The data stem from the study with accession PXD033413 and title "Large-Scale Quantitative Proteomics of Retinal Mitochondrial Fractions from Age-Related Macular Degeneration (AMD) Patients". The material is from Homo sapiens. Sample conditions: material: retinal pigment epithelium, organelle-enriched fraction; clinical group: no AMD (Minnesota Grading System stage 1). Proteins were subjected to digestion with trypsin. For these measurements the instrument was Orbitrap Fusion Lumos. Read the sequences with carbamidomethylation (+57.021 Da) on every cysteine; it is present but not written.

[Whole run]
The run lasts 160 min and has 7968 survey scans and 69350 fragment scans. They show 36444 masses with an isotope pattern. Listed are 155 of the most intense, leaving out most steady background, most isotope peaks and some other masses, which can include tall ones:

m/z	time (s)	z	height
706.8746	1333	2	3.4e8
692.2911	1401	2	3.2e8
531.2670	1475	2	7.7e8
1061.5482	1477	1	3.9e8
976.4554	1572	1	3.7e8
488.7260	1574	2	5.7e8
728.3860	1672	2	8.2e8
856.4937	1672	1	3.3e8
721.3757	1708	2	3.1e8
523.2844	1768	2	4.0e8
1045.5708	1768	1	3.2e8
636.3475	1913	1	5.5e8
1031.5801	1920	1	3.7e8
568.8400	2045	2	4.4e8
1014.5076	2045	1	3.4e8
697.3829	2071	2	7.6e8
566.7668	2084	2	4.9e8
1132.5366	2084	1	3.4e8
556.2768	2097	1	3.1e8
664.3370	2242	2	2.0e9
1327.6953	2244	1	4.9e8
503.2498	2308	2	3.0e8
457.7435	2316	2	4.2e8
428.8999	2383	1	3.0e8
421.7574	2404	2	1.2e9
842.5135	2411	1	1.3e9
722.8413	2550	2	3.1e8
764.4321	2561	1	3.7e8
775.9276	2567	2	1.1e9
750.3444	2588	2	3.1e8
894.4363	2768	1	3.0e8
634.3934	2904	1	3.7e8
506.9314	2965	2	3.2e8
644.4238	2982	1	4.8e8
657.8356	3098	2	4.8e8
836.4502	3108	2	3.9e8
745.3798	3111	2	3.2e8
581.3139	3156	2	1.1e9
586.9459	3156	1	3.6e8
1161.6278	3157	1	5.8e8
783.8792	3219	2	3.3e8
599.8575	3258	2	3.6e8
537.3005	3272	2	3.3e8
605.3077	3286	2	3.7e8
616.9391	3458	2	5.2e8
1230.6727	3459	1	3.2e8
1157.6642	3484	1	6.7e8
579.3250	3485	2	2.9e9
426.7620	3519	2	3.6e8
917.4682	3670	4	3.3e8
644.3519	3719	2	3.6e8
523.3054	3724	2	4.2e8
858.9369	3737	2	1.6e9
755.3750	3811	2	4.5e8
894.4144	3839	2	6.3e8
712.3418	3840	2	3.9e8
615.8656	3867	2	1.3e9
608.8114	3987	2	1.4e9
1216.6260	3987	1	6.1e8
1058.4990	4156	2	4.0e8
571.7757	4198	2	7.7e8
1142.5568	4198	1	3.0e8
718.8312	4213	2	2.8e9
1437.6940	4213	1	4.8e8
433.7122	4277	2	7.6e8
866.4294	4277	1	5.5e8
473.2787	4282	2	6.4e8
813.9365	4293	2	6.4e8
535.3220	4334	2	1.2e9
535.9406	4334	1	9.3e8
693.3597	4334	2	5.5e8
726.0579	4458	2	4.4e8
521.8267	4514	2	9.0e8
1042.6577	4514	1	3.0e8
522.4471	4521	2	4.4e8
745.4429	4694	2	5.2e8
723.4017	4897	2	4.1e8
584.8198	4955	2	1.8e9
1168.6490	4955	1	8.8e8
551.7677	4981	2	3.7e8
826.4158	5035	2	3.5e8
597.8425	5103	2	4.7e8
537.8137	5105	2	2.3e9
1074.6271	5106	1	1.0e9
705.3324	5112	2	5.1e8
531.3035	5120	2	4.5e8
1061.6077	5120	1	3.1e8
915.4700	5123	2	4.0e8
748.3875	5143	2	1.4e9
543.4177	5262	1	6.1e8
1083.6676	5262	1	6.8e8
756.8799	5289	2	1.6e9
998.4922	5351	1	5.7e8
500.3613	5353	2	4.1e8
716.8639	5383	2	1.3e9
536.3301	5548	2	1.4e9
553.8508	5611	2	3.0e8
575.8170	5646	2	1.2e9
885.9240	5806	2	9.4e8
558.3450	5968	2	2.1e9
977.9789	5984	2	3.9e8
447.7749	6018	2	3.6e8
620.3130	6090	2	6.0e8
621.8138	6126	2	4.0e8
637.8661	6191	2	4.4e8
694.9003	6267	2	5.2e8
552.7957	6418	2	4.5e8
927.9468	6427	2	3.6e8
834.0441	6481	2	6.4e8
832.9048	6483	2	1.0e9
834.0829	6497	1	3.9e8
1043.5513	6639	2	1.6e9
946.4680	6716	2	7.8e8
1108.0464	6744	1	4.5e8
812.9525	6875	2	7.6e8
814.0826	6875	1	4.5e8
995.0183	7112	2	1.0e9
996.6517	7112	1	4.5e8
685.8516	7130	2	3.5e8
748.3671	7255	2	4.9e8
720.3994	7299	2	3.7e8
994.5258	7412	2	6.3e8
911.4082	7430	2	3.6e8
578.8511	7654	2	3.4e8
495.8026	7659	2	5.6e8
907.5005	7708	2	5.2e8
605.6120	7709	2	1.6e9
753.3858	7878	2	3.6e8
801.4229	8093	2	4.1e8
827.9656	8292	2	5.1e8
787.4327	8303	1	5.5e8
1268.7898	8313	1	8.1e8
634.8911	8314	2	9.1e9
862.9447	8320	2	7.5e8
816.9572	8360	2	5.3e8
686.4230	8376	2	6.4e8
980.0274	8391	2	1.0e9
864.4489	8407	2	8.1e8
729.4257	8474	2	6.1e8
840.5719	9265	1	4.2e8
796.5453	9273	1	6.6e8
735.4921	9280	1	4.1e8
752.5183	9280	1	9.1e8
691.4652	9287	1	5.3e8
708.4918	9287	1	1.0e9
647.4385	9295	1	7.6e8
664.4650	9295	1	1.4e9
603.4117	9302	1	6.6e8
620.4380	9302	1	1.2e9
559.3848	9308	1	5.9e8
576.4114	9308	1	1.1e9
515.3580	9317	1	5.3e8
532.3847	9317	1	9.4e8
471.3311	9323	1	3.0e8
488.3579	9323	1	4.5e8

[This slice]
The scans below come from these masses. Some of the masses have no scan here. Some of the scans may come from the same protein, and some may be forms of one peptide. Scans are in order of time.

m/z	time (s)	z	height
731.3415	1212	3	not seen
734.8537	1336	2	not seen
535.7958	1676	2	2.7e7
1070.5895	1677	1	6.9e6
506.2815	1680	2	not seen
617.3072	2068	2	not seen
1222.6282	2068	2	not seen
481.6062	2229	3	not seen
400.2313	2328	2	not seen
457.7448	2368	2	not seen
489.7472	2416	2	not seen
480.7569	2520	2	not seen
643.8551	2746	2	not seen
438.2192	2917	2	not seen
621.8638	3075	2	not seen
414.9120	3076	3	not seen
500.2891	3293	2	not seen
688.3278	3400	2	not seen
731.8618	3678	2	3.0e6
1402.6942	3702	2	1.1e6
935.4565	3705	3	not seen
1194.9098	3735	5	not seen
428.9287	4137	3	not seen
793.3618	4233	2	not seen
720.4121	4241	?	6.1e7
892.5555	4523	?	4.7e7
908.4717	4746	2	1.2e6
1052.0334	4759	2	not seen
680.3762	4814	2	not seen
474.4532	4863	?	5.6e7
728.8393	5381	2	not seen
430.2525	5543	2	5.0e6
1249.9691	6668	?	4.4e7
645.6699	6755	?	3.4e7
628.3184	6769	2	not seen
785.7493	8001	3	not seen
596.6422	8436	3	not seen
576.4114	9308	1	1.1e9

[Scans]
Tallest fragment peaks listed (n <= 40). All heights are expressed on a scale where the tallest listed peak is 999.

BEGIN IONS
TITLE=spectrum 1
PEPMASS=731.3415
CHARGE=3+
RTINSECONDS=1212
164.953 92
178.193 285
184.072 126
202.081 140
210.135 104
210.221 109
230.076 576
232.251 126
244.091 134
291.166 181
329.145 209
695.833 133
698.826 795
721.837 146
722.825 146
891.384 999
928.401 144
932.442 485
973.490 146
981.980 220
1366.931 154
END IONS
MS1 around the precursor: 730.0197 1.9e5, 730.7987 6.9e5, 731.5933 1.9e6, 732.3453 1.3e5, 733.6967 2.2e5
Putative peptide: NDVSEEKDQKKPENEMSGK
Confidence: 0.90
Other contenders: -
Protein: LIM and calponin homology domains-containing protein 1 (LIMCH1, Q9UPQ0)
Annotation: 202.081 -> a2; 230.076 -> b2; 244.091 -> int. DQ; 291.166 -> y3; 329.145 -> b3; 695.833 -> y12++; 891.384 -> y8; 932.442 -> y16++; 981.980 -> y17++

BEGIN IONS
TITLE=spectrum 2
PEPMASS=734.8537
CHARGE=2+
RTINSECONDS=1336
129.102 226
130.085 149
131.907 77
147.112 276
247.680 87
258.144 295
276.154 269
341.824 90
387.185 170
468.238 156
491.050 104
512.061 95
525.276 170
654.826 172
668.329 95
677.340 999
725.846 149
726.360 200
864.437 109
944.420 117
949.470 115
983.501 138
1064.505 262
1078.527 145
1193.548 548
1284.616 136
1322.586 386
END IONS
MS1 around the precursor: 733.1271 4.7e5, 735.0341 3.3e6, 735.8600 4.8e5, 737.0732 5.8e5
Putative peptide: DGPVRPQNAEEEK
Confidence: 0.99
Other contenders: -
Protein: Zinc transporter SLC39A7 (SLC39A7, Q92504)
Annotation: 129.102 -> y1-H2O; 130.085 -> y1-NH3; 147.112 -> y1; 258.144 -> y2-H2O; 276.154 -> y2; 387.185 -> y3-H2O; 468.238 -> b9++; 525.276 -> b5; 668.329 -> y12-H2O++; 677.340 -> y12++; 725.846 -> p-H2O++; 864.437 -> b8; 944.420 -> y8; 1064.505 -> b10; 1193.548 -> b11; 1322.586 -> b12

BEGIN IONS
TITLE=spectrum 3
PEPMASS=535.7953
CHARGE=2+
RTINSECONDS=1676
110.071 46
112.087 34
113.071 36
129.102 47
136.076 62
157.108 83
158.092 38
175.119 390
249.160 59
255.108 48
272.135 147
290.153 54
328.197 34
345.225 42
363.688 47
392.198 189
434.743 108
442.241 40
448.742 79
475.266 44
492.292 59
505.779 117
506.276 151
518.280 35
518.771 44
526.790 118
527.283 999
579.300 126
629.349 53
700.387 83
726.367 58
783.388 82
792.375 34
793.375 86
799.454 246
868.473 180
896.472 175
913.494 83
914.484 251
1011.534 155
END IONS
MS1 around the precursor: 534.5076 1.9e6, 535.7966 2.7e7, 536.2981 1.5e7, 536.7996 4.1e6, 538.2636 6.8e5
Putative peptide: RDVAHFGIR
Confidence: 0.99
Other contenders: -
Protein: Retinol dehydrogenase 5 (RDH5, Q92781)
Annotation: 110.071 -> imm H; 112.087 -> imm R-NH3; 157.108 -> y1-H2O; 158.092 -> y1-NH3; 175.119 -> y1; 255.108 -> b2-NH3; 272.135 -> b2; 290.153 -> b5++; 328.197 -> y3-NH3; 345.225 -> y3; 363.688 -> b6++; 392.198 -> b7++; 442.241 -> b4; 448.742 -> b8++; 475.266 -> y4-NH3; 492.292 -> y4; 526.790 -> p-H2O++; 527.283 -> p-NH3++; 579.300 -> b5; 629.349 -> y5; 700.387 -> y6; 726.367 -> b6; 783.388 -> b7; 799.454 -> y7; 868.473 -> a8; 896.472 -> b8; 914.484 -> y8

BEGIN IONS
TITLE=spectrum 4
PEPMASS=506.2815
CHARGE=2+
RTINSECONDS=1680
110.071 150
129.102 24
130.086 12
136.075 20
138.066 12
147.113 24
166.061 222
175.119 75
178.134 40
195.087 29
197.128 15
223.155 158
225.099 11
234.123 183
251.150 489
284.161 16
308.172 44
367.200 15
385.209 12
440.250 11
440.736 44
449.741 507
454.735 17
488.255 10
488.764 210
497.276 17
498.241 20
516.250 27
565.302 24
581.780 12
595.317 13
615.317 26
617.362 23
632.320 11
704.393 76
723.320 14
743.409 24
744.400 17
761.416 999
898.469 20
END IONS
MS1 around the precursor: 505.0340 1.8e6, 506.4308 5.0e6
Putative peptide: LHGSSILER
Confidence: 0.99
Other contenders: -
Protein: Rod cGMP-specific 3',5'-cyclic phosphodiesterase subunit alpha (PDE6A, P16499) (or a close relative)
Annotation: 110.071 -> imm H; 175.119 -> y1; 195.087 -> int. HG; 223.155 -> a2; 251.150 -> b2; 308.172 -> b3; 440.736 -> y8-H2O++; 449.741 -> y8++; 497.276 -> p-H2O++; 595.317 -> b6; 617.362 -> y5; 704.393 -> y6; 743.409 -> y7-H2O; 761.416 -> y7; 898.469 -> y8

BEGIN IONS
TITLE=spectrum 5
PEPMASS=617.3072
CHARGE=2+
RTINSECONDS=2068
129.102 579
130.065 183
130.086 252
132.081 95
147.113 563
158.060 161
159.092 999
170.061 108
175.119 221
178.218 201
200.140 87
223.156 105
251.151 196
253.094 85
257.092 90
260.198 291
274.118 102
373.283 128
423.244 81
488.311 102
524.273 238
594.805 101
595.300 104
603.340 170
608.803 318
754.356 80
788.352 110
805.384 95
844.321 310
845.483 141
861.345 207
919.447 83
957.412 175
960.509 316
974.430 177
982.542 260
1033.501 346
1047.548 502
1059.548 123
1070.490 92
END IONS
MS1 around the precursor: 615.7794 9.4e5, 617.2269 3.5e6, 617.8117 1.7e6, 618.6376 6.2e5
Putative peptide: WSDNKDDILK
Confidence: 0.99
Other contenders: -
Protein: Inositol 1,4,5-trisphosphate-gated calcium channel ITPR1 (ITPR1, Q14643)
Annotation: 129.102 -> y1-H2O; 130.086 -> y1-NH3; 147.113 -> y1; 159.092 -> imm W; 260.198 -> y2; 274.118 -> b2; 373.283 -> y3; 423.244 -> y7++; 488.311 -> y4; 524.273 -> y9++; 603.340 -> y5; 608.803 -> p-NH3++; 844.321 -> b7-NH3; 845.483 -> y7; 861.345 -> b7; 957.412 -> b8-NH3; 960.509 -> y8; 974.430 -> b8; 1047.548 -> y9; 1070.490 -> b9-NH3

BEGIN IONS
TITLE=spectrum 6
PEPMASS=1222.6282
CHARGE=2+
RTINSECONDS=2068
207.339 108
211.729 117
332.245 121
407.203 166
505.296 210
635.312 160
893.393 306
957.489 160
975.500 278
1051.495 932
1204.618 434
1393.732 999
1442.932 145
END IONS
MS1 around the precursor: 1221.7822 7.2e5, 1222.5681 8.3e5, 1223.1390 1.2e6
Putative peptide: VQPFYAALKEFVDLMNSKESK
Confidence: 0.60
Other contenders: other 0.40
Protein: Gamma-butyrobetaine dioxygenase (BBOX1, O75936), if the peptide is right
Annotation: 635.312 -> b5; 1051.495 -> y9; 1393.732 -> b12

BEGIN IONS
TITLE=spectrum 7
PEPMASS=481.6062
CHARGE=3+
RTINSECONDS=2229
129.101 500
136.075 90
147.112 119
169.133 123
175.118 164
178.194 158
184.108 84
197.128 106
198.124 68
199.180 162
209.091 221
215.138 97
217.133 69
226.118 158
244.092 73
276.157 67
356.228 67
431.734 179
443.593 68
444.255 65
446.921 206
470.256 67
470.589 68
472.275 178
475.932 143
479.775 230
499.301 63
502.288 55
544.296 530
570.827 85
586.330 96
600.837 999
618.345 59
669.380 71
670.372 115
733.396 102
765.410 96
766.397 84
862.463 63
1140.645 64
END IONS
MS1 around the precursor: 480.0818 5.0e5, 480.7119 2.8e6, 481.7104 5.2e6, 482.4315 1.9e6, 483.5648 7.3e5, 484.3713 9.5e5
Putative peptide: NKLEASIENLRR
Confidence: 0.90
Other contenders: -
Protein: Ras GTPase-activating-like protein IQGAP2 (IQGAP2, Q13576)
Annotation: 175.118 -> y1; 226.118 -> b2-NH3; 244.092 -> int. EN; 356.228 -> b3; 443.593 -> y11+++; 444.255 -> y7++; 470.256 -> int. IENL; 475.932 -> p-NH3+++; 479.775 -> y8++; 544.296 -> y9++; 600.837 -> y10++; 669.380 -> y5-H2O

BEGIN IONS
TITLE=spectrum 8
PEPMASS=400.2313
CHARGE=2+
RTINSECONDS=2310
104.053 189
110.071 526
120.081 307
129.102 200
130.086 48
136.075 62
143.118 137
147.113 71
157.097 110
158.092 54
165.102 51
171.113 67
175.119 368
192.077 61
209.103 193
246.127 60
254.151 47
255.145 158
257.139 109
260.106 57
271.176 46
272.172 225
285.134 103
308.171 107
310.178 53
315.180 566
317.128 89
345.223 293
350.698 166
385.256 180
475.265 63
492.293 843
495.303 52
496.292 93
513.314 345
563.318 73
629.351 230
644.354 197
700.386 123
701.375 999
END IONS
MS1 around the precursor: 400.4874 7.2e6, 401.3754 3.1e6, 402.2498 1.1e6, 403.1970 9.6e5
Against scan 3, the neutral mass is about 271.13 Da lighter. The peaks in common include scan 3's y1, y3, y4, y5 and y6. Moved by the same mass: that scan's b4 to 171.113 (b2 here), b5 to 308.171 (b3 here).
Putative peptide: VAHFGIR
Confidence: 0.98
Other contenders: -
Protein: Retinol dehydrogenase 5 (RDH5, Q92781)
Annotation: 110.071 -> imm H; 120.081 -> imm F; 143.118 -> a2; 158.092 -> y1-NH3; 171.113 -> b2; 175.119 -> y1; 209.103 -> int. AH; 257.139 -> int. HF-CO; 271.176 -> y2-NH3; 285.134 -> int. HF; 308.171 -> b3; 315.180 -> y5++; 345.223 -> y3; 350.698 -> y6++; 475.265 -> y4-NH3; 492.293 -> y4; 629.351 -> y5; 700.386 -> y6

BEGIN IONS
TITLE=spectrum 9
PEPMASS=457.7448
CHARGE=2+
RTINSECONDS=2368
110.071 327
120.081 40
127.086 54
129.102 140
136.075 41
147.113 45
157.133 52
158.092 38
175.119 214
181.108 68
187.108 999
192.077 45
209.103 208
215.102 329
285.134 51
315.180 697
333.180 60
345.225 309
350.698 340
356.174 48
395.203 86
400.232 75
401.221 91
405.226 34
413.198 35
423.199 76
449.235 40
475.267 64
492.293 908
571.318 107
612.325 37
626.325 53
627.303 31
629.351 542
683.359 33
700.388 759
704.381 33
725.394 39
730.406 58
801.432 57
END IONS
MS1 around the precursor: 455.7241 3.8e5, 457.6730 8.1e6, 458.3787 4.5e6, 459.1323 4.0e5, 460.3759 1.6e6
Compared with scan 8, the neutral mass is about 115.03 Da heavier. Recurring here: that scan's y1, y3, y4, y5, y5++, y6 and y6++. Moved by the same mass: scan 8's b3 to 423.199 (b4 here).
Putative peptide: DVAHFGIR
Confidence: 0.99
Other contenders: -
Protein: Retinol dehydrogenase 5 (RDH5, Q92781)
Annotation: 110.071 -> imm H; 120.081 -> imm F; 158.092 -> y1-NH3; 175.119 -> y1; 181.108 -> int. AH-CO; 187.108 -> a2; 209.103 -> int. AH; 215.102 -> b2; 285.134 -> int. HF; 315.180 -> y5++; 345.225 -> y3; 350.698 -> y6++; 356.174 -> int. AHF; 395.203 -> a4; 400.232 -> y7++; 423.199 -> b4; 449.235 -> p-NH3++; 475.267 -> y4-NH3; 492.293 -> y4; 612.325 -> y5-NH3; 629.351 -> y5; 683.359 -> y6-NH3; 700.388 -> y6

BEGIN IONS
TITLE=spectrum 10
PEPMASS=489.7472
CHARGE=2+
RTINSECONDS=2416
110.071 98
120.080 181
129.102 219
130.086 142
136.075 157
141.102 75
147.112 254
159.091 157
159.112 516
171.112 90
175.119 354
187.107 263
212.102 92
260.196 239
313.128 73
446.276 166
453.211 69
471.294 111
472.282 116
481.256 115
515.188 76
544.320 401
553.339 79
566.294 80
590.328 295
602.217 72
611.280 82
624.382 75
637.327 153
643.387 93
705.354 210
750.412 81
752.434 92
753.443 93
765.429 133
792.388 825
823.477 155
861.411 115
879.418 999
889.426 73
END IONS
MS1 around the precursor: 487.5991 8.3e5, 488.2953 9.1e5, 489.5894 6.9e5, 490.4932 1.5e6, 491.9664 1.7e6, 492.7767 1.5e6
Putative peptide: VSSDGSWLK
Confidence: 0.99
Other contenders: -
Protein: Ras GTPase-activating-like protein IQGAP2 (IQGAP2, Q13576)
Annotation: 129.102 -> y1-H2O; 130.086 -> y1-NH3; 147.112 -> y1; 159.091 -> imm W; 159.112 -> a2; 187.107 -> b2; 260.196 -> y2; 446.276 -> y3; 590.328 -> y5; 705.354 -> y6; 792.388 -> y7; 861.411 -> y8-H2O; 879.418 -> y8

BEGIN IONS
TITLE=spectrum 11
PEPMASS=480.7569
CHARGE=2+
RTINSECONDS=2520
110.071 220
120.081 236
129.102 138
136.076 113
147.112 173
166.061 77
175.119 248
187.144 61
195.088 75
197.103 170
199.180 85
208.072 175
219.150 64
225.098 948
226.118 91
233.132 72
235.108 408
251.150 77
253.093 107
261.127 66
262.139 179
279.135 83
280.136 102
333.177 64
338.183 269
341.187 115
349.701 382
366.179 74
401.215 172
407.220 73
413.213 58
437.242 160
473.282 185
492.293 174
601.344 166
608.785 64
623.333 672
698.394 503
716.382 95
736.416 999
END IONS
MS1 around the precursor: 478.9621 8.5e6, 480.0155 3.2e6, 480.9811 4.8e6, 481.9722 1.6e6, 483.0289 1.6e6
Putative peptide: SHLMFAVR
Confidence: 0.99
Other contenders: -
Protein: TSC22 domain family protein 4 (TSC22D4, Q9Y3Q8)
Annotation: 110.071 -> imm H; 120.081 -> imm F; 175.119 -> y1; 197.103 -> a2; 225.098 -> b2; 251.150 -> int. HL; 338.183 -> b3; 437.242 -> y7++; 492.293 -> y4; 623.333 -> y5; 736.416 -> y6

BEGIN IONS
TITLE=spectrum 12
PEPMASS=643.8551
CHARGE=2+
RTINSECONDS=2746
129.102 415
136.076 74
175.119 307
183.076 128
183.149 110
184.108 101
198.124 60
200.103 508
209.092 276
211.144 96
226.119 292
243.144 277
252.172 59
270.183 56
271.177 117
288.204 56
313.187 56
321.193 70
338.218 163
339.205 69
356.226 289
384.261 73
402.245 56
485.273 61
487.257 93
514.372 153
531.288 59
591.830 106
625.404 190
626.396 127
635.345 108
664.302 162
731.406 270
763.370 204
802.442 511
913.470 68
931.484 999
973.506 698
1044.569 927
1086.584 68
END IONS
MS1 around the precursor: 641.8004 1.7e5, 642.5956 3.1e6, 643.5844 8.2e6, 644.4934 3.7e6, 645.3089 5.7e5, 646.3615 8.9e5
Putative peptide: NKLEASIENLR
Confidence: 0.99
Other contenders: -
Protein: Ras GTPase-activating-like protein IQGAP2 (IQGAP2, Q13576)
Annotation: 175.119 -> y1; 226.119 -> b2-NH3; 243.144 -> b2; 271.177 -> y2-NH3; 288.204 -> y2; 338.218 -> b3-H2O; 339.205 -> b3-NH3; 356.226 -> b3; 402.245 -> y3; 485.273 -> b4; 531.288 -> y4; 635.345 -> p-NH3++; 731.406 -> y6; 802.442 -> y7; 913.470 -> y8-H2O; 931.484 -> y8; 1044.569 -> y9

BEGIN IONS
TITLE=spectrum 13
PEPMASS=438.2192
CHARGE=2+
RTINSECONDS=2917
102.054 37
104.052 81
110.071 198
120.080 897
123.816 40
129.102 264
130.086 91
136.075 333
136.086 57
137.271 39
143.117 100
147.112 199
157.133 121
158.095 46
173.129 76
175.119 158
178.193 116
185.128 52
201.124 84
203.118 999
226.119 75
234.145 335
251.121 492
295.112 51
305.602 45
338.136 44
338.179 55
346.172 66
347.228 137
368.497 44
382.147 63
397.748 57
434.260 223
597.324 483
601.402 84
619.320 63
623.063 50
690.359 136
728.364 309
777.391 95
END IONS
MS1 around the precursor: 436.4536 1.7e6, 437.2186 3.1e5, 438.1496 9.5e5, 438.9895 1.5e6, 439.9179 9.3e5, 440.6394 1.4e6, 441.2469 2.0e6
Putative peptide: FMYSLSK
Confidence: 0.99
Other contenders: -
Protein: Rod cGMP-specific 3',5'-cyclic phosphodiesterase subunit alpha (PDE6A, P16499)
Annotation: 104.052 -> imm M; 120.080 -> imm F; 129.102 -> y1-H2O; 130.086 -> y1-NH3; 136.075 -> imm Y; 147.112 -> y1; 173.129 -> int. SL-CO; 201.124 -> int. SL; 234.145 -> y2; 251.121 -> a2; 295.112 -> int. MY; 347.228 -> y3; 434.260 -> y4; 597.324 -> y5; 728.364 -> y6

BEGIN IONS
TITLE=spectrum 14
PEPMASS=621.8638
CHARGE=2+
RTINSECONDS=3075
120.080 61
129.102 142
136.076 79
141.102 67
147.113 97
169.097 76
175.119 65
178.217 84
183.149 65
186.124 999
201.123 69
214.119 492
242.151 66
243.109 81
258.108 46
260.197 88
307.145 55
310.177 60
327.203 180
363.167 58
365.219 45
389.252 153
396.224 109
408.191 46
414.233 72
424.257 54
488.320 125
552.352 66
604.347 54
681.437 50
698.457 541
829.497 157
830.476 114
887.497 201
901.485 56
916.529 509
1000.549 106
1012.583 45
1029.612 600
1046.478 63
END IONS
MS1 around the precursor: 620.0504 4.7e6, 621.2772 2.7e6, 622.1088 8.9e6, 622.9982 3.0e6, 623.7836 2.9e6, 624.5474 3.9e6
Putative peptide: NVLSMPIVNKK
Confidence: 0.99
Other contenders: -
Protein: Rod cGMP-specific 3',5'-cyclic phosphodiesterase subunit alpha (PDE6A, P16499) (or a close relative)
Annotation: 129.102 -> y1-H2O; 147.113 -> y1; 186.124 -> a2; 201.123 -> int. LS; 214.119 -> b2; 310.177 -> b3-NH3; 327.203 -> b3; 389.252 -> y3; 396.224 -> b4-H2O; 414.233 -> b4; 424.257 -> int. PIVN; 488.320 -> y4; 552.352 -> int. PIVNK; 681.437 -> y6-NH3; 698.457 -> y6; 829.497 -> y7; 916.529 -> y8; 1012.583 -> y9-NH3; 1029.612 -> y9

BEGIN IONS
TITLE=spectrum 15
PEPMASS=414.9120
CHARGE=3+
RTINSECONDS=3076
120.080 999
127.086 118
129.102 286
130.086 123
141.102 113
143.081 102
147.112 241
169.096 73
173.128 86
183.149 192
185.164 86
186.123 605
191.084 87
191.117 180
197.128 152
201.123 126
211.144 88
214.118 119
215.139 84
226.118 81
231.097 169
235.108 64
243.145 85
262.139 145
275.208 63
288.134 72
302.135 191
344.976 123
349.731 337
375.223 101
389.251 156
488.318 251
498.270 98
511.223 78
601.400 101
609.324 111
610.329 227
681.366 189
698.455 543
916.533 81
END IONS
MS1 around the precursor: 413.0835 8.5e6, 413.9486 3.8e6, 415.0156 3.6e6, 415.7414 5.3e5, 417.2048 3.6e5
The same neutral mass as scan 14, in a different charge state and at about the same time. The peaks in common include scan 14's b2, y1, y3, y4, y6 and y8.
Putative peptide: NVLSMPIVNKK
Confidence: 0.99
Other contenders: -
Protein: Rod cGMP-specific 3',5'-cyclic phosphodiesterase subunit alpha (PDE6A, P16499) (or a close relative)
Annotation: 129.102 -> y1-H2O; 130.086 -> y1-NH3; 147.112 -> y1; 186.123 -> a2; 214.118 -> b2; 275.208 -> y2; 349.731 -> y6++; 389.251 -> y3; 488.318 -> y4; 601.400 -> y5; 698.455 -> y6; 916.533 -> y8

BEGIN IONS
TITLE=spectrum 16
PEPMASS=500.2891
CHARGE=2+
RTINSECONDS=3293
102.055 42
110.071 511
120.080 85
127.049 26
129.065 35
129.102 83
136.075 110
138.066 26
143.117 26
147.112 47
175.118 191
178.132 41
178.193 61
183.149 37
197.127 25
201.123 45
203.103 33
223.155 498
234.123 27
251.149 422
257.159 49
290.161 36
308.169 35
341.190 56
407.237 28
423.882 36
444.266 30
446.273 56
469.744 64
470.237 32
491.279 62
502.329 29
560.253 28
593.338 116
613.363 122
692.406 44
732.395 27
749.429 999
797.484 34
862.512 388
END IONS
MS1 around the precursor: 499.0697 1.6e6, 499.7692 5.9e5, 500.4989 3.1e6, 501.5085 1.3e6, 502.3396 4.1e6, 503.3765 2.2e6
Putative peptide: HLGVFSALR
Confidence: 0.99
Other contenders: -
Protein: Solute carrier family 25 member 16 (SLC25A16, P16260)
Annotation: 110.071 -> imm H; 120.080 -> imm F; 175.118 -> y1; 223.155 -> a2; 251.149 -> b2; 290.161 -> b3-H2O; 308.169 -> b3; 407.237 -> b4; 446.273 -> y4; 491.279 -> p-H2O++; 593.338 -> y5; 692.406 -> y6; 732.395 -> y7-NH3; 749.429 -> y7; 862.512 -> y8

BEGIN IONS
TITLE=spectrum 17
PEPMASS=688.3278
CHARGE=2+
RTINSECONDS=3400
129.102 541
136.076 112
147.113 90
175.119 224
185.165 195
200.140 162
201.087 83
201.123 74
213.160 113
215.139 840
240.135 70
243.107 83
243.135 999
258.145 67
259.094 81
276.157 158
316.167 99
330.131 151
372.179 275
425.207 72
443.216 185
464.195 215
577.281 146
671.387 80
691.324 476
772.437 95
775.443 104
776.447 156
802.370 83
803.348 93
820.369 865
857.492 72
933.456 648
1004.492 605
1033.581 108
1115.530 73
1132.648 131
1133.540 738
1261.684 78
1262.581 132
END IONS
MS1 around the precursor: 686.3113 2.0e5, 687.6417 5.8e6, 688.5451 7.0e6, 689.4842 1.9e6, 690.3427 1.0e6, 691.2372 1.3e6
Putative peptide: LEEALENLCER
Confidence: 0.99
Other contenders: -
Protein: Protein canopy homolog 4 (CNPY4, Q8N129)
Annotation: 175.119 -> y1; 201.087 -> int. EA; 215.139 -> a2; 243.135 -> b2; 259.094 -> int. EE; 330.131 -> int. EEA; 372.179 -> b3; 425.207 -> b4-H2O; 443.216 -> b4; 464.195 -> y3; 577.281 -> y4; 691.324 -> y5; 803.348 -> y6-NH3; 820.369 -> y6; 933.456 -> y7; 1004.492 -> y8; 1115.530 -> y9-H2O; 1133.540 -> y9; 1262.581 -> y10

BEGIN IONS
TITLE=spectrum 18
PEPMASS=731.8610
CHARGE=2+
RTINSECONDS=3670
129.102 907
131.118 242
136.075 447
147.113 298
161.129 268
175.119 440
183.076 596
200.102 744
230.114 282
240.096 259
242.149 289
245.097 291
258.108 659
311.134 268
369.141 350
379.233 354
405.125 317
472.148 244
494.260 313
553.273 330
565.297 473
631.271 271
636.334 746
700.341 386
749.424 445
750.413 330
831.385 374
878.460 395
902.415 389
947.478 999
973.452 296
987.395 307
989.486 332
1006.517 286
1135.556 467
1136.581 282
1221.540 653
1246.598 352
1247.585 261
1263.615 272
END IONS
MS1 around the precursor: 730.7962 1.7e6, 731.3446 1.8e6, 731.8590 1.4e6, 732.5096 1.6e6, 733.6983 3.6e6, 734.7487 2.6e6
Putative peptide: not identified

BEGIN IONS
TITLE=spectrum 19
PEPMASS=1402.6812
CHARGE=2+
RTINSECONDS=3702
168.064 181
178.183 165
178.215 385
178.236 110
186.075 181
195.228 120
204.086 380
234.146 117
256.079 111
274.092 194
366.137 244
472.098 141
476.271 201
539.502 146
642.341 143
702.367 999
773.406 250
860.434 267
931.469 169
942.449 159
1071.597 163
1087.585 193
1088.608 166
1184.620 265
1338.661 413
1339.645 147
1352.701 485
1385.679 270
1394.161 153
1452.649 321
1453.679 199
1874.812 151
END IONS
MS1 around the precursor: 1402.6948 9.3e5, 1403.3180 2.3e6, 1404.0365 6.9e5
Putative peptide: SEEETSPLVTHQNPAGPVASAPELESK
Confidence: 0.90
Other contenders: -
Protein: Neutral amino acid transporter A (SLC1A4, P43007)
Annotation: 234.146 -> y2; 476.271 -> y4; 702.367 -> y6; 773.406 -> y7; 860.434 -> y8; 931.469 -> y9; 1184.620 -> y12; 1352.701 -> y14; 1394.161 -> p-NH3++; 1452.649 -> b13

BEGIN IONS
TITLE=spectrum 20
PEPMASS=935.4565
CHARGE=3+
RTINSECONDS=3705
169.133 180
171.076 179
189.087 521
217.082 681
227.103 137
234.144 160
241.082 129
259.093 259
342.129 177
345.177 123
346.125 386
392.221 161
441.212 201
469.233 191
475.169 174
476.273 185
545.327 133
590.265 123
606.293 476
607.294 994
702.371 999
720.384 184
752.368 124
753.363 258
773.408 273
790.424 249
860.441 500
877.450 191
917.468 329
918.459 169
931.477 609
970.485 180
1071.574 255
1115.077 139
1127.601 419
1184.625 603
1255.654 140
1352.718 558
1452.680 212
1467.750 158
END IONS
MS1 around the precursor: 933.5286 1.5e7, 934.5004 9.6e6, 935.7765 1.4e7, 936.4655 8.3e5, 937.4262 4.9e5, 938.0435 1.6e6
Same neutral mass as scan 19, in a different charge state and at about the same time. Shared peaks include scan 19's y2, y4, y6, y7, y8, y9, y12 and y14.
Putative peptide: SEEETSPLVTHQNPAGPVASAPELESK
Confidence: 0.99
Other contenders: -
Protein: Neutral amino acid transporter A (SLC1A4, P43007)
Annotation: 189.087 -> a2; 217.082 -> b2; 227.103 -> int. PE; 234.144 -> y2; 241.082 -> int. EE-H2O; 259.093 -> int. EE; 345.177 -> y3-H2O; 346.125 -> b3; 469.233 -> int. PELE; 475.169 -> b4; 476.273 -> y4; 702.371 -> y6; 773.408 -> y7; 860.441 -> y8; 931.477 -> y9; 1071.574 -> y21++; 1115.077 -> y22++; 1127.601 -> y11; 1184.625 -> y12; 1255.654 -> y13; 1352.718 -> y14; 1452.680 -> b13

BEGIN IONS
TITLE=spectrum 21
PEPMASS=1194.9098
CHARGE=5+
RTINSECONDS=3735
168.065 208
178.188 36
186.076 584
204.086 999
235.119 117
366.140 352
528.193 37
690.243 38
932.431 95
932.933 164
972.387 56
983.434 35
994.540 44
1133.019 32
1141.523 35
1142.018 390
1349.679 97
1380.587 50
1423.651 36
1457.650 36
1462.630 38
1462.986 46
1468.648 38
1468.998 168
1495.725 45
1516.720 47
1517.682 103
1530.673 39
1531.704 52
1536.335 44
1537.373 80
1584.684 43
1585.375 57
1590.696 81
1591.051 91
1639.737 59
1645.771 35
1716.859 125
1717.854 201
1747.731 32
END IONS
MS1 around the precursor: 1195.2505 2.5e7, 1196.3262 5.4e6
Putative peptide: unidentified

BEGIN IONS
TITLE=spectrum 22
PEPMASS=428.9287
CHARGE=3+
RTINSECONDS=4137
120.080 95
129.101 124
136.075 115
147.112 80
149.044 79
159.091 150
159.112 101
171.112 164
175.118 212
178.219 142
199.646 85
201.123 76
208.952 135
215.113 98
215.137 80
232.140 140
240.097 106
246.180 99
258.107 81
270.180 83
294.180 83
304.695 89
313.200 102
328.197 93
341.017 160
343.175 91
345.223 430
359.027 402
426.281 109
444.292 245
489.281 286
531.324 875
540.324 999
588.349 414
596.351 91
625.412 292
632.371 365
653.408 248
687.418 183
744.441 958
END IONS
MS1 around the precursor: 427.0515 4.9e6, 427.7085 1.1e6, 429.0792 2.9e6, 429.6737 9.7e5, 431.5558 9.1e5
Putative peptide: GRVINITSVLGR
Confidence: 0.99
Other contenders: -
Protein: Retinol dehydrogenase 5 (RDH5, Q92781)
Annotation: 171.112 -> int. LG; 175.118 -> y1; 215.113 -> y2-NH3; 215.137 -> int. IT; 232.140 -> y2; 270.180 -> int. VLG; 313.200 -> b3; 328.197 -> y3-NH3; 345.223 -> y3; 426.281 -> b4; 444.292 -> y4; 531.324 -> y5; 540.324 -> b5; 625.412 -> a6; 632.371 -> y6; 653.408 -> b6

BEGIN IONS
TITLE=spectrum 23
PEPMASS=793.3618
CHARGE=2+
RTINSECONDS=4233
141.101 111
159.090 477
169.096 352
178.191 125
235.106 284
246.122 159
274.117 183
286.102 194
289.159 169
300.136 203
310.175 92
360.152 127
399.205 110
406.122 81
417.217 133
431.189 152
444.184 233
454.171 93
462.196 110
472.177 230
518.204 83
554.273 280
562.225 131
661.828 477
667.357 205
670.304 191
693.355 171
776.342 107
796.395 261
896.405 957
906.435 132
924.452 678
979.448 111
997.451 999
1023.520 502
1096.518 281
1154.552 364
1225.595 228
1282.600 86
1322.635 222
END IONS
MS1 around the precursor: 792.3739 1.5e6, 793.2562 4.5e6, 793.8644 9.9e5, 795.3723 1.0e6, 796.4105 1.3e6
Putative peptide: ESSWVTPESCLYK
Confidence: 0.90
Other contenders: -
Protein: Ras GTPase-activating-like protein IQGAP2 (IQGAP2, Q13576)
Annotation: 159.090 -> imm W; 286.102 -> b3-H2O; 310.175 -> y2; 472.177 -> b4-H2O; 896.405 -> y7; 979.448 -> y8-H2O; 997.451 -> y8; 1096.518 -> y9; 1282.600 -> y10
Looks chimeric with: DFPAMVQELHQGGR, charge 2, m/z 792.88; its peaks: 289.159 -> y3; 360.152 -> b3; 417.217 -> y4; 431.189 -> b4; 554.273 -> y5; 562.225 -> b5; 667.357 -> y6; 796.395 -> y7; 924.452 -> y8; 1023.520 -> y9; 1154.552 -> y10; 1225.595 -> y11

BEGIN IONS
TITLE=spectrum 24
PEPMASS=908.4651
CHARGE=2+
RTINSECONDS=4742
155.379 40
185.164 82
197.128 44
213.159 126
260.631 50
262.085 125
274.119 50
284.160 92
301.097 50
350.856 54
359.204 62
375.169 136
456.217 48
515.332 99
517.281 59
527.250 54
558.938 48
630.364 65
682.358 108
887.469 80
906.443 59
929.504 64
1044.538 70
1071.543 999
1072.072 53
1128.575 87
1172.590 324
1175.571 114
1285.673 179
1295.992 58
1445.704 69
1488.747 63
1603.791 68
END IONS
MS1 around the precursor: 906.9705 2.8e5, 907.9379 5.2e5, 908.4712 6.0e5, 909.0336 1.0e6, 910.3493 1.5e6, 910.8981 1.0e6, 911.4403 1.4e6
Putative peptide: VLASCLTPSGAEDLQRV
Confidence: 0.99
Other contenders: -
Protein: Retinol dehydrogenase 5 (RDH5, Q92781)
Annotation: 185.164 -> a2; 213.159 -> b2; 274.119 -> int. CL; 375.169 -> int. CLT; 515.332 -> y4; 630.364 -> y5; 887.469 -> y8; 1071.543 -> y10; 1172.590 -> y11; 1285.673 -> y12; 1445.704 -> y13; 1603.791 -> y15

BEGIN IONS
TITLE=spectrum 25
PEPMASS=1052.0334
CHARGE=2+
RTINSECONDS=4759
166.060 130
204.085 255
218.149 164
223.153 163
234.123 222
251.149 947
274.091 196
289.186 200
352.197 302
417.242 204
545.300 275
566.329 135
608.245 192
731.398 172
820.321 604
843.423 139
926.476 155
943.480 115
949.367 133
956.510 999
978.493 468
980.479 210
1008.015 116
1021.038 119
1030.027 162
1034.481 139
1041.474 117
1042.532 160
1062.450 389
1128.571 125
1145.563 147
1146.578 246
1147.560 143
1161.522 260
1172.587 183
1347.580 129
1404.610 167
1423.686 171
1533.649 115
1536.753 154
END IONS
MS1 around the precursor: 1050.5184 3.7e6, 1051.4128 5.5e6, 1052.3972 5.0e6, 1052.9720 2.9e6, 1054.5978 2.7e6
Putative peptide: LHTTLLDITDPQSVQQAAK with an aluminium ion in place of three protons (+23.958 Da); the site is not settled
Confidence: 0.90
Other contenders: -
Protein: Retinol dehydrogenase 5 (RDH5, Q92781)
Annotation: 218.149 -> y2; 223.153 -> a2; 251.149 -> b2; 289.186 -> y3; 352.197 -> b3; 417.242 -> y4; 545.300 -> y5; 566.329 -> b5; 731.398 -> y7; 956.510 -> y9; 1147.560 -> b10; 1172.587 -> y11

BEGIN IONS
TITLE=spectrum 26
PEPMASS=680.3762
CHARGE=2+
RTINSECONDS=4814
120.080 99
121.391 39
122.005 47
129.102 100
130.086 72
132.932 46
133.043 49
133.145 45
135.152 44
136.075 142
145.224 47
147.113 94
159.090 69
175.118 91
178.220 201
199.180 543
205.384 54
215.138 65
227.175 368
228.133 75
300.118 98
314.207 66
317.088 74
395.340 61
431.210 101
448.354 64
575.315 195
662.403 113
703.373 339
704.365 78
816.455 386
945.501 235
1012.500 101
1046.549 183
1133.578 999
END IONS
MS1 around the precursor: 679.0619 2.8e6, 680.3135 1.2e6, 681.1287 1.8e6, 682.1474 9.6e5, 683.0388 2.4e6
Putative peptide: LLSTELQAELSR
Confidence: 0.99
Other contenders: -
Protein: Protein canopy homolog 4 (CNPY4, Q8N129)
Annotation: 175.118 -> y1; 199.180 -> a2; 227.175 -> b2; 314.207 -> b3; 431.210 -> int. LSTE; 575.315 -> y5; 703.373 -> y6; 816.455 -> y7; 945.501 -> y8; 1046.549 -> y9; 1133.578 -> y10

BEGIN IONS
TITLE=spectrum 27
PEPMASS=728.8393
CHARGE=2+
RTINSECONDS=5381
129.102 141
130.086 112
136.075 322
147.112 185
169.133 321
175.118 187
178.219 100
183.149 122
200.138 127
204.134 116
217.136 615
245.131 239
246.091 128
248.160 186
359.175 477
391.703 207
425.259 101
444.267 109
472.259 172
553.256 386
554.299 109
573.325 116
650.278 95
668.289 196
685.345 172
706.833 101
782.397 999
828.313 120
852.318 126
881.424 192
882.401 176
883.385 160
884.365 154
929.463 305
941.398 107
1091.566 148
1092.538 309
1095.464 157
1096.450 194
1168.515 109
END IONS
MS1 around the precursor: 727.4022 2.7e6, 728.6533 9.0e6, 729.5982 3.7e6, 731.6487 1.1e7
Putative peptide: IMNLICDPDLTK + an aluminium ion in place of three protons (+23.958 Da) (site open)
Confidence: 0.90
Other contenders: -
Protein: Retinol dehydrogenase 5 (RDH5, Q92781)
Annotation: 129.102 -> y1-H2O; 130.086 -> y1-NH3; 147.112 -> y1; 217.136 -> a2; 245.131 -> b2; 248.160 -> y2; 359.175 -> b3; 444.267 -> a4; 472.259 -> b4; 573.325 -> y5; 884.365 -> b7; 1096.450 -> b9

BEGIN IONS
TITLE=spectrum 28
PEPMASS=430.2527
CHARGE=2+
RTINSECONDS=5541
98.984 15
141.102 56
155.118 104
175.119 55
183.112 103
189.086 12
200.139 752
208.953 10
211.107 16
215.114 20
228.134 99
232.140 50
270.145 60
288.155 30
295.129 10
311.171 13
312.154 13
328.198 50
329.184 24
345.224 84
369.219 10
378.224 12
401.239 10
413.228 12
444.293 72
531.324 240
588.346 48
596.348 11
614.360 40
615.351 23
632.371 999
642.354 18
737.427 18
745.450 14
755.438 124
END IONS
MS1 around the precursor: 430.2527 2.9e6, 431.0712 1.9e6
Compared with scan 22, this peptide measures about 425.27 Da lighter. The peaks in common include that scan's y1, y2, y3, y4, y5 and y6. Moved by the same mass: scan 22's b6 to 228.134 (b2 here).
Putative peptide: NITSVLGR
Confidence: 0.99
Other contenders: -
Protein: Retinol dehydrogenase 5 (RDH5, Q92781)
Annotation: 175.119 -> y1; 189.086 -> int. TS; 200.139 -> a2; 211.107 -> b2-NH3; 215.114 -> y2-NH3; 228.134 -> b2; 232.140 -> y2; 270.145 -> int. TSV-H2O; 288.155 -> int. TSV; 311.171 -> b3-H2O; 312.154 -> b3-NH3; 328.198 -> y3-NH3; 329.184 -> b3; 345.224 -> y3; 401.239 -> int. ITSV; 444.293 -> y4; 531.324 -> y5; 614.360 -> y6-H2O; 615.351 -> y6-NH3; 632.371 -> y6; 745.450 -> y7

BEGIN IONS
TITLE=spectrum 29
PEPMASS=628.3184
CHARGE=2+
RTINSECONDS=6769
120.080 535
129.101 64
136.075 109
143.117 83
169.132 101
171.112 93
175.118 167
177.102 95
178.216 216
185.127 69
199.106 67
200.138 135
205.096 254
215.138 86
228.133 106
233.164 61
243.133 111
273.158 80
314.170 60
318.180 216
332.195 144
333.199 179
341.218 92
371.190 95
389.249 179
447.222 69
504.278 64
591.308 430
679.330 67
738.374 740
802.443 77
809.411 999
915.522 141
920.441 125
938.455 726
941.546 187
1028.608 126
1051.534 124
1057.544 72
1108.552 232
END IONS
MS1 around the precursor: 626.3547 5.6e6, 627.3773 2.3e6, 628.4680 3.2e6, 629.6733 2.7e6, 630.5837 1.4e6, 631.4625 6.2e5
Putative peptide: FGLEAFSD(+14.02)SLR
Confidence: 0.35
Other contenders: FGLEAFSDSLR(+14.02) 0.15; other 0.50
The doubt is over which residue is modified.
Protein: Retinol dehydrogenase 5 (RDH5, Q92781), if the peptide is right
Annotation (top candidate): 120.080 -> imm F; 143.117 -> int. GL-CO; 171.112 -> int. GL; 175.118 -> y1; 177.102 -> a2; 205.096 -> b2; 215.138 -> int. LE-CO; 243.133 -> int. LE; 314.170 -> int. LEA; 318.180 -> b3; 371.190 -> int. GLEA; 447.222 -> b4; 504.278 -> y4; 591.308 -> y5; 738.374 -> y6; 809.411 -> y7; 920.441 -> y8-H2O; 938.455 -> y8; 1051.534 -> y9; 1108.552 -> y10

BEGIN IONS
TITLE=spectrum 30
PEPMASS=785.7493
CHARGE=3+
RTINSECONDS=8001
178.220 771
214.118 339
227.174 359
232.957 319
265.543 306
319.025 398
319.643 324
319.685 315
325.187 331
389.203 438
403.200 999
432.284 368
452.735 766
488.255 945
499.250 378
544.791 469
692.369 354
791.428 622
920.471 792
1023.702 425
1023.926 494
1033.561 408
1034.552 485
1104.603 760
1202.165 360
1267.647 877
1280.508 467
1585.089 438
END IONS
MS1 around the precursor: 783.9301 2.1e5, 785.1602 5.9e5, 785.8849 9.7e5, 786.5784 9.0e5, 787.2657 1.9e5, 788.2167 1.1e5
Putative peptide: VNDKNPHVALYALEVMESVVK
Confidence: 0.99
Other contenders: -
Protein: Hepatocyte growth factor-regulated tyrosine kinase substrate (HGS, O14964)
Annotation: 214.118 -> b2; 403.200 -> b7++; 432.284 -> y4; 452.735 -> b8++; 488.255 -> b9++; 544.791 -> b10++; 692.369 -> y6; 791.428 -> y7; 920.471 -> y8; 1033.561 -> y9; 1104.603 -> y10; 1267.647 -> y11

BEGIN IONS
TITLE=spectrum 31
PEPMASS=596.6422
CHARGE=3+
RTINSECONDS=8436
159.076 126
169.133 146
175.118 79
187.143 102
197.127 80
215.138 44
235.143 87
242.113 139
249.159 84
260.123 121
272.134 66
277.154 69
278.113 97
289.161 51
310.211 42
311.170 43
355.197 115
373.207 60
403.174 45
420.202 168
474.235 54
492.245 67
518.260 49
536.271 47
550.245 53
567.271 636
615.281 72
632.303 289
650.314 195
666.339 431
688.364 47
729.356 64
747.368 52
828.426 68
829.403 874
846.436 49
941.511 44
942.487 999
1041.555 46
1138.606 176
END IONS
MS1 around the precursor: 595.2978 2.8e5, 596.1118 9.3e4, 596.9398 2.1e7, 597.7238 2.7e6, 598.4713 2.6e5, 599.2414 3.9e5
Putative peptide: SATIYNPVIYVFMNR
Confidence: 0.99
Other contenders: -
Protein: Medium-wave-sensitive opsin 2 (OPN1MW2, P0DN77) (or a close relative)
Annotation: 159.076 -> b2; 169.133 -> int. PV-CO; 175.118 -> y1; 187.143 -> int. TI-CO; 197.127 -> int. PV; 215.138 -> int. TI; 242.113 -> b3-H2O; 249.159 -> int. IY-CO; 260.123 -> b3; 272.134 -> y2-NH3; 277.154 -> int. IY; 278.113 -> int. YN; 289.161 -> y2; 310.211 -> int. PVI; 311.170 -> int. NPV; 355.197 -> b4-H2O; 373.207 -> b4; 403.174 -> y3-NH3; 420.202 -> y3; 474.235 -> int. YNPV; 492.245 -> int. TIYN; 518.260 -> b5-H2O; 536.271 -> b5; 550.245 -> y4-NH3; 567.271 -> y4; 632.303 -> b6-H2O; 650.314 -> b6; 666.339 -> y5; 729.356 -> b7-H2O; 747.368 -> b7; 828.426 -> b8-H2O; 829.403 -> y6; 846.436 -> b8; 941.511 -> b9-H2O; 942.487 -> y7; 1041.555 -> y8; 1138.606 -> y9

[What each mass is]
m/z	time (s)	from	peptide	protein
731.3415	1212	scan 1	NDVSEEKDQKKPENEMSGK	LIMCH1
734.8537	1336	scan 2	DGPVRPQNAEEEK	SLC39A7
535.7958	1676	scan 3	RDVAHFGIR	RDH5
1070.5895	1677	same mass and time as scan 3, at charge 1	RDVAHFGIR	RDH5
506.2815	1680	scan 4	LHGSSILER	PDE6A (or a close relative)
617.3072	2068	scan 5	WSDNKDDILK	ITPR1
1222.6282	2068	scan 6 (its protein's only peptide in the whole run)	VQPFYAALKEFVDLMNSKESK (uncertain)	BBOX1, if the peptide is right (rests on one peptide)
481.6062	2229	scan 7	NKLEASIENLRR	IQGAP2
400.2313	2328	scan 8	VAHFGIR	RDH5
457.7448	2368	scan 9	DVAHFGIR	RDH5
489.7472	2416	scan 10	VSSDGSWLK	IQGAP2
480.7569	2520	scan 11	SHLMFAVR	TSC22D4
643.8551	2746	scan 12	NKLEASIENLR	IQGAP2
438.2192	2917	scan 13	FMYSLSK	PDE6A
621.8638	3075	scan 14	NVLSMPIVNKK	PDE6A (or a close relative)
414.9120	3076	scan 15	NVLSMPIVNKK	PDE6A (or a close relative)
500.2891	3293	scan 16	HLGVFSALR	SLC25A16
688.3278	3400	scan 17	LEEALENLCER	CNPY4
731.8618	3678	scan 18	unknown	-
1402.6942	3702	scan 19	SEEETSPLVTHQNPAGPVASAPELESK	SLC1A4
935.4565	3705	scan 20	SEEETSPLVTHQNPAGPVASAPELESK	SLC1A4
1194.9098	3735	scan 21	unknown	-
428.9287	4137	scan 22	GRVINITSVLGR	RDH5
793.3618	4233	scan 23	ESSWVTPESCLYK	IQGAP2
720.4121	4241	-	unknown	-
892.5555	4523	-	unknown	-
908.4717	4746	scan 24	VLASCLTPSGAEDLQRV	RDH5
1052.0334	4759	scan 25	LHTTLLDITDPQSVQQAAK + an aluminium ion in place of three protons (+23.958 Da) (site open)	RDH5
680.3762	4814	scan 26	LLSTELQAELSR	CNPY4
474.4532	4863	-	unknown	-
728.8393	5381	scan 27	IMNLICDPDLTK with an aluminium ion in place of three protons (+23.958 Da); the site is not settled	RDH5
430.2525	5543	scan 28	NITSVLGR	RDH5
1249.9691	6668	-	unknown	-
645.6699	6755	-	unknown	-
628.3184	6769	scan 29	FGLEAFSD(+14.02)SLR (only a guess)	RDH5, if the peptide is right
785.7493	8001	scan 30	VNDKNPHVALYALEVMESVVK	HGS
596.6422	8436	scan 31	SATIYNPVIYVFMNR	OPN1MW2 (or a close relative)
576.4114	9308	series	likely a PEG-type polymer or detergent, in a series 44.026 Da apart in neutral mass	-

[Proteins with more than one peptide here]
- Scans 3, 8, 9, 22, 24, 25, 27 and 28: 8 peptides of Retinol dehydrogenase 5 (RDH5, Q92781). These scans cover residues 55-71, 76-94, 156-167, 191-199 and 252-263 of its 318 residues. Scan 29 may belong here too.
- Scans 4, 13, 14 and 15: 3 peptides of Rod cGMP-specific 3',5'-cyclic phosphodiesterase subunit alpha (PDE6A, P16499). These scans cover residues 384-394, 545-551 and 621-629 of its 860 residues. 2 of the peptides could also come from a close relative.
- Scans 7, 10, 12 and 23: 4 peptides of Ras GTPase-activating-like protein IQGAP2 (IQGAP2, Q13576). These scans cover residues 594-602, 619-631 and 1042-1053 of its 1575 residues.
- Scans 17 and 26: 2 peptides of Protein canopy homolog 4 (CNPY4, Q8N129). These scans cover residues 43-54 and 86-96 of its 248 residues.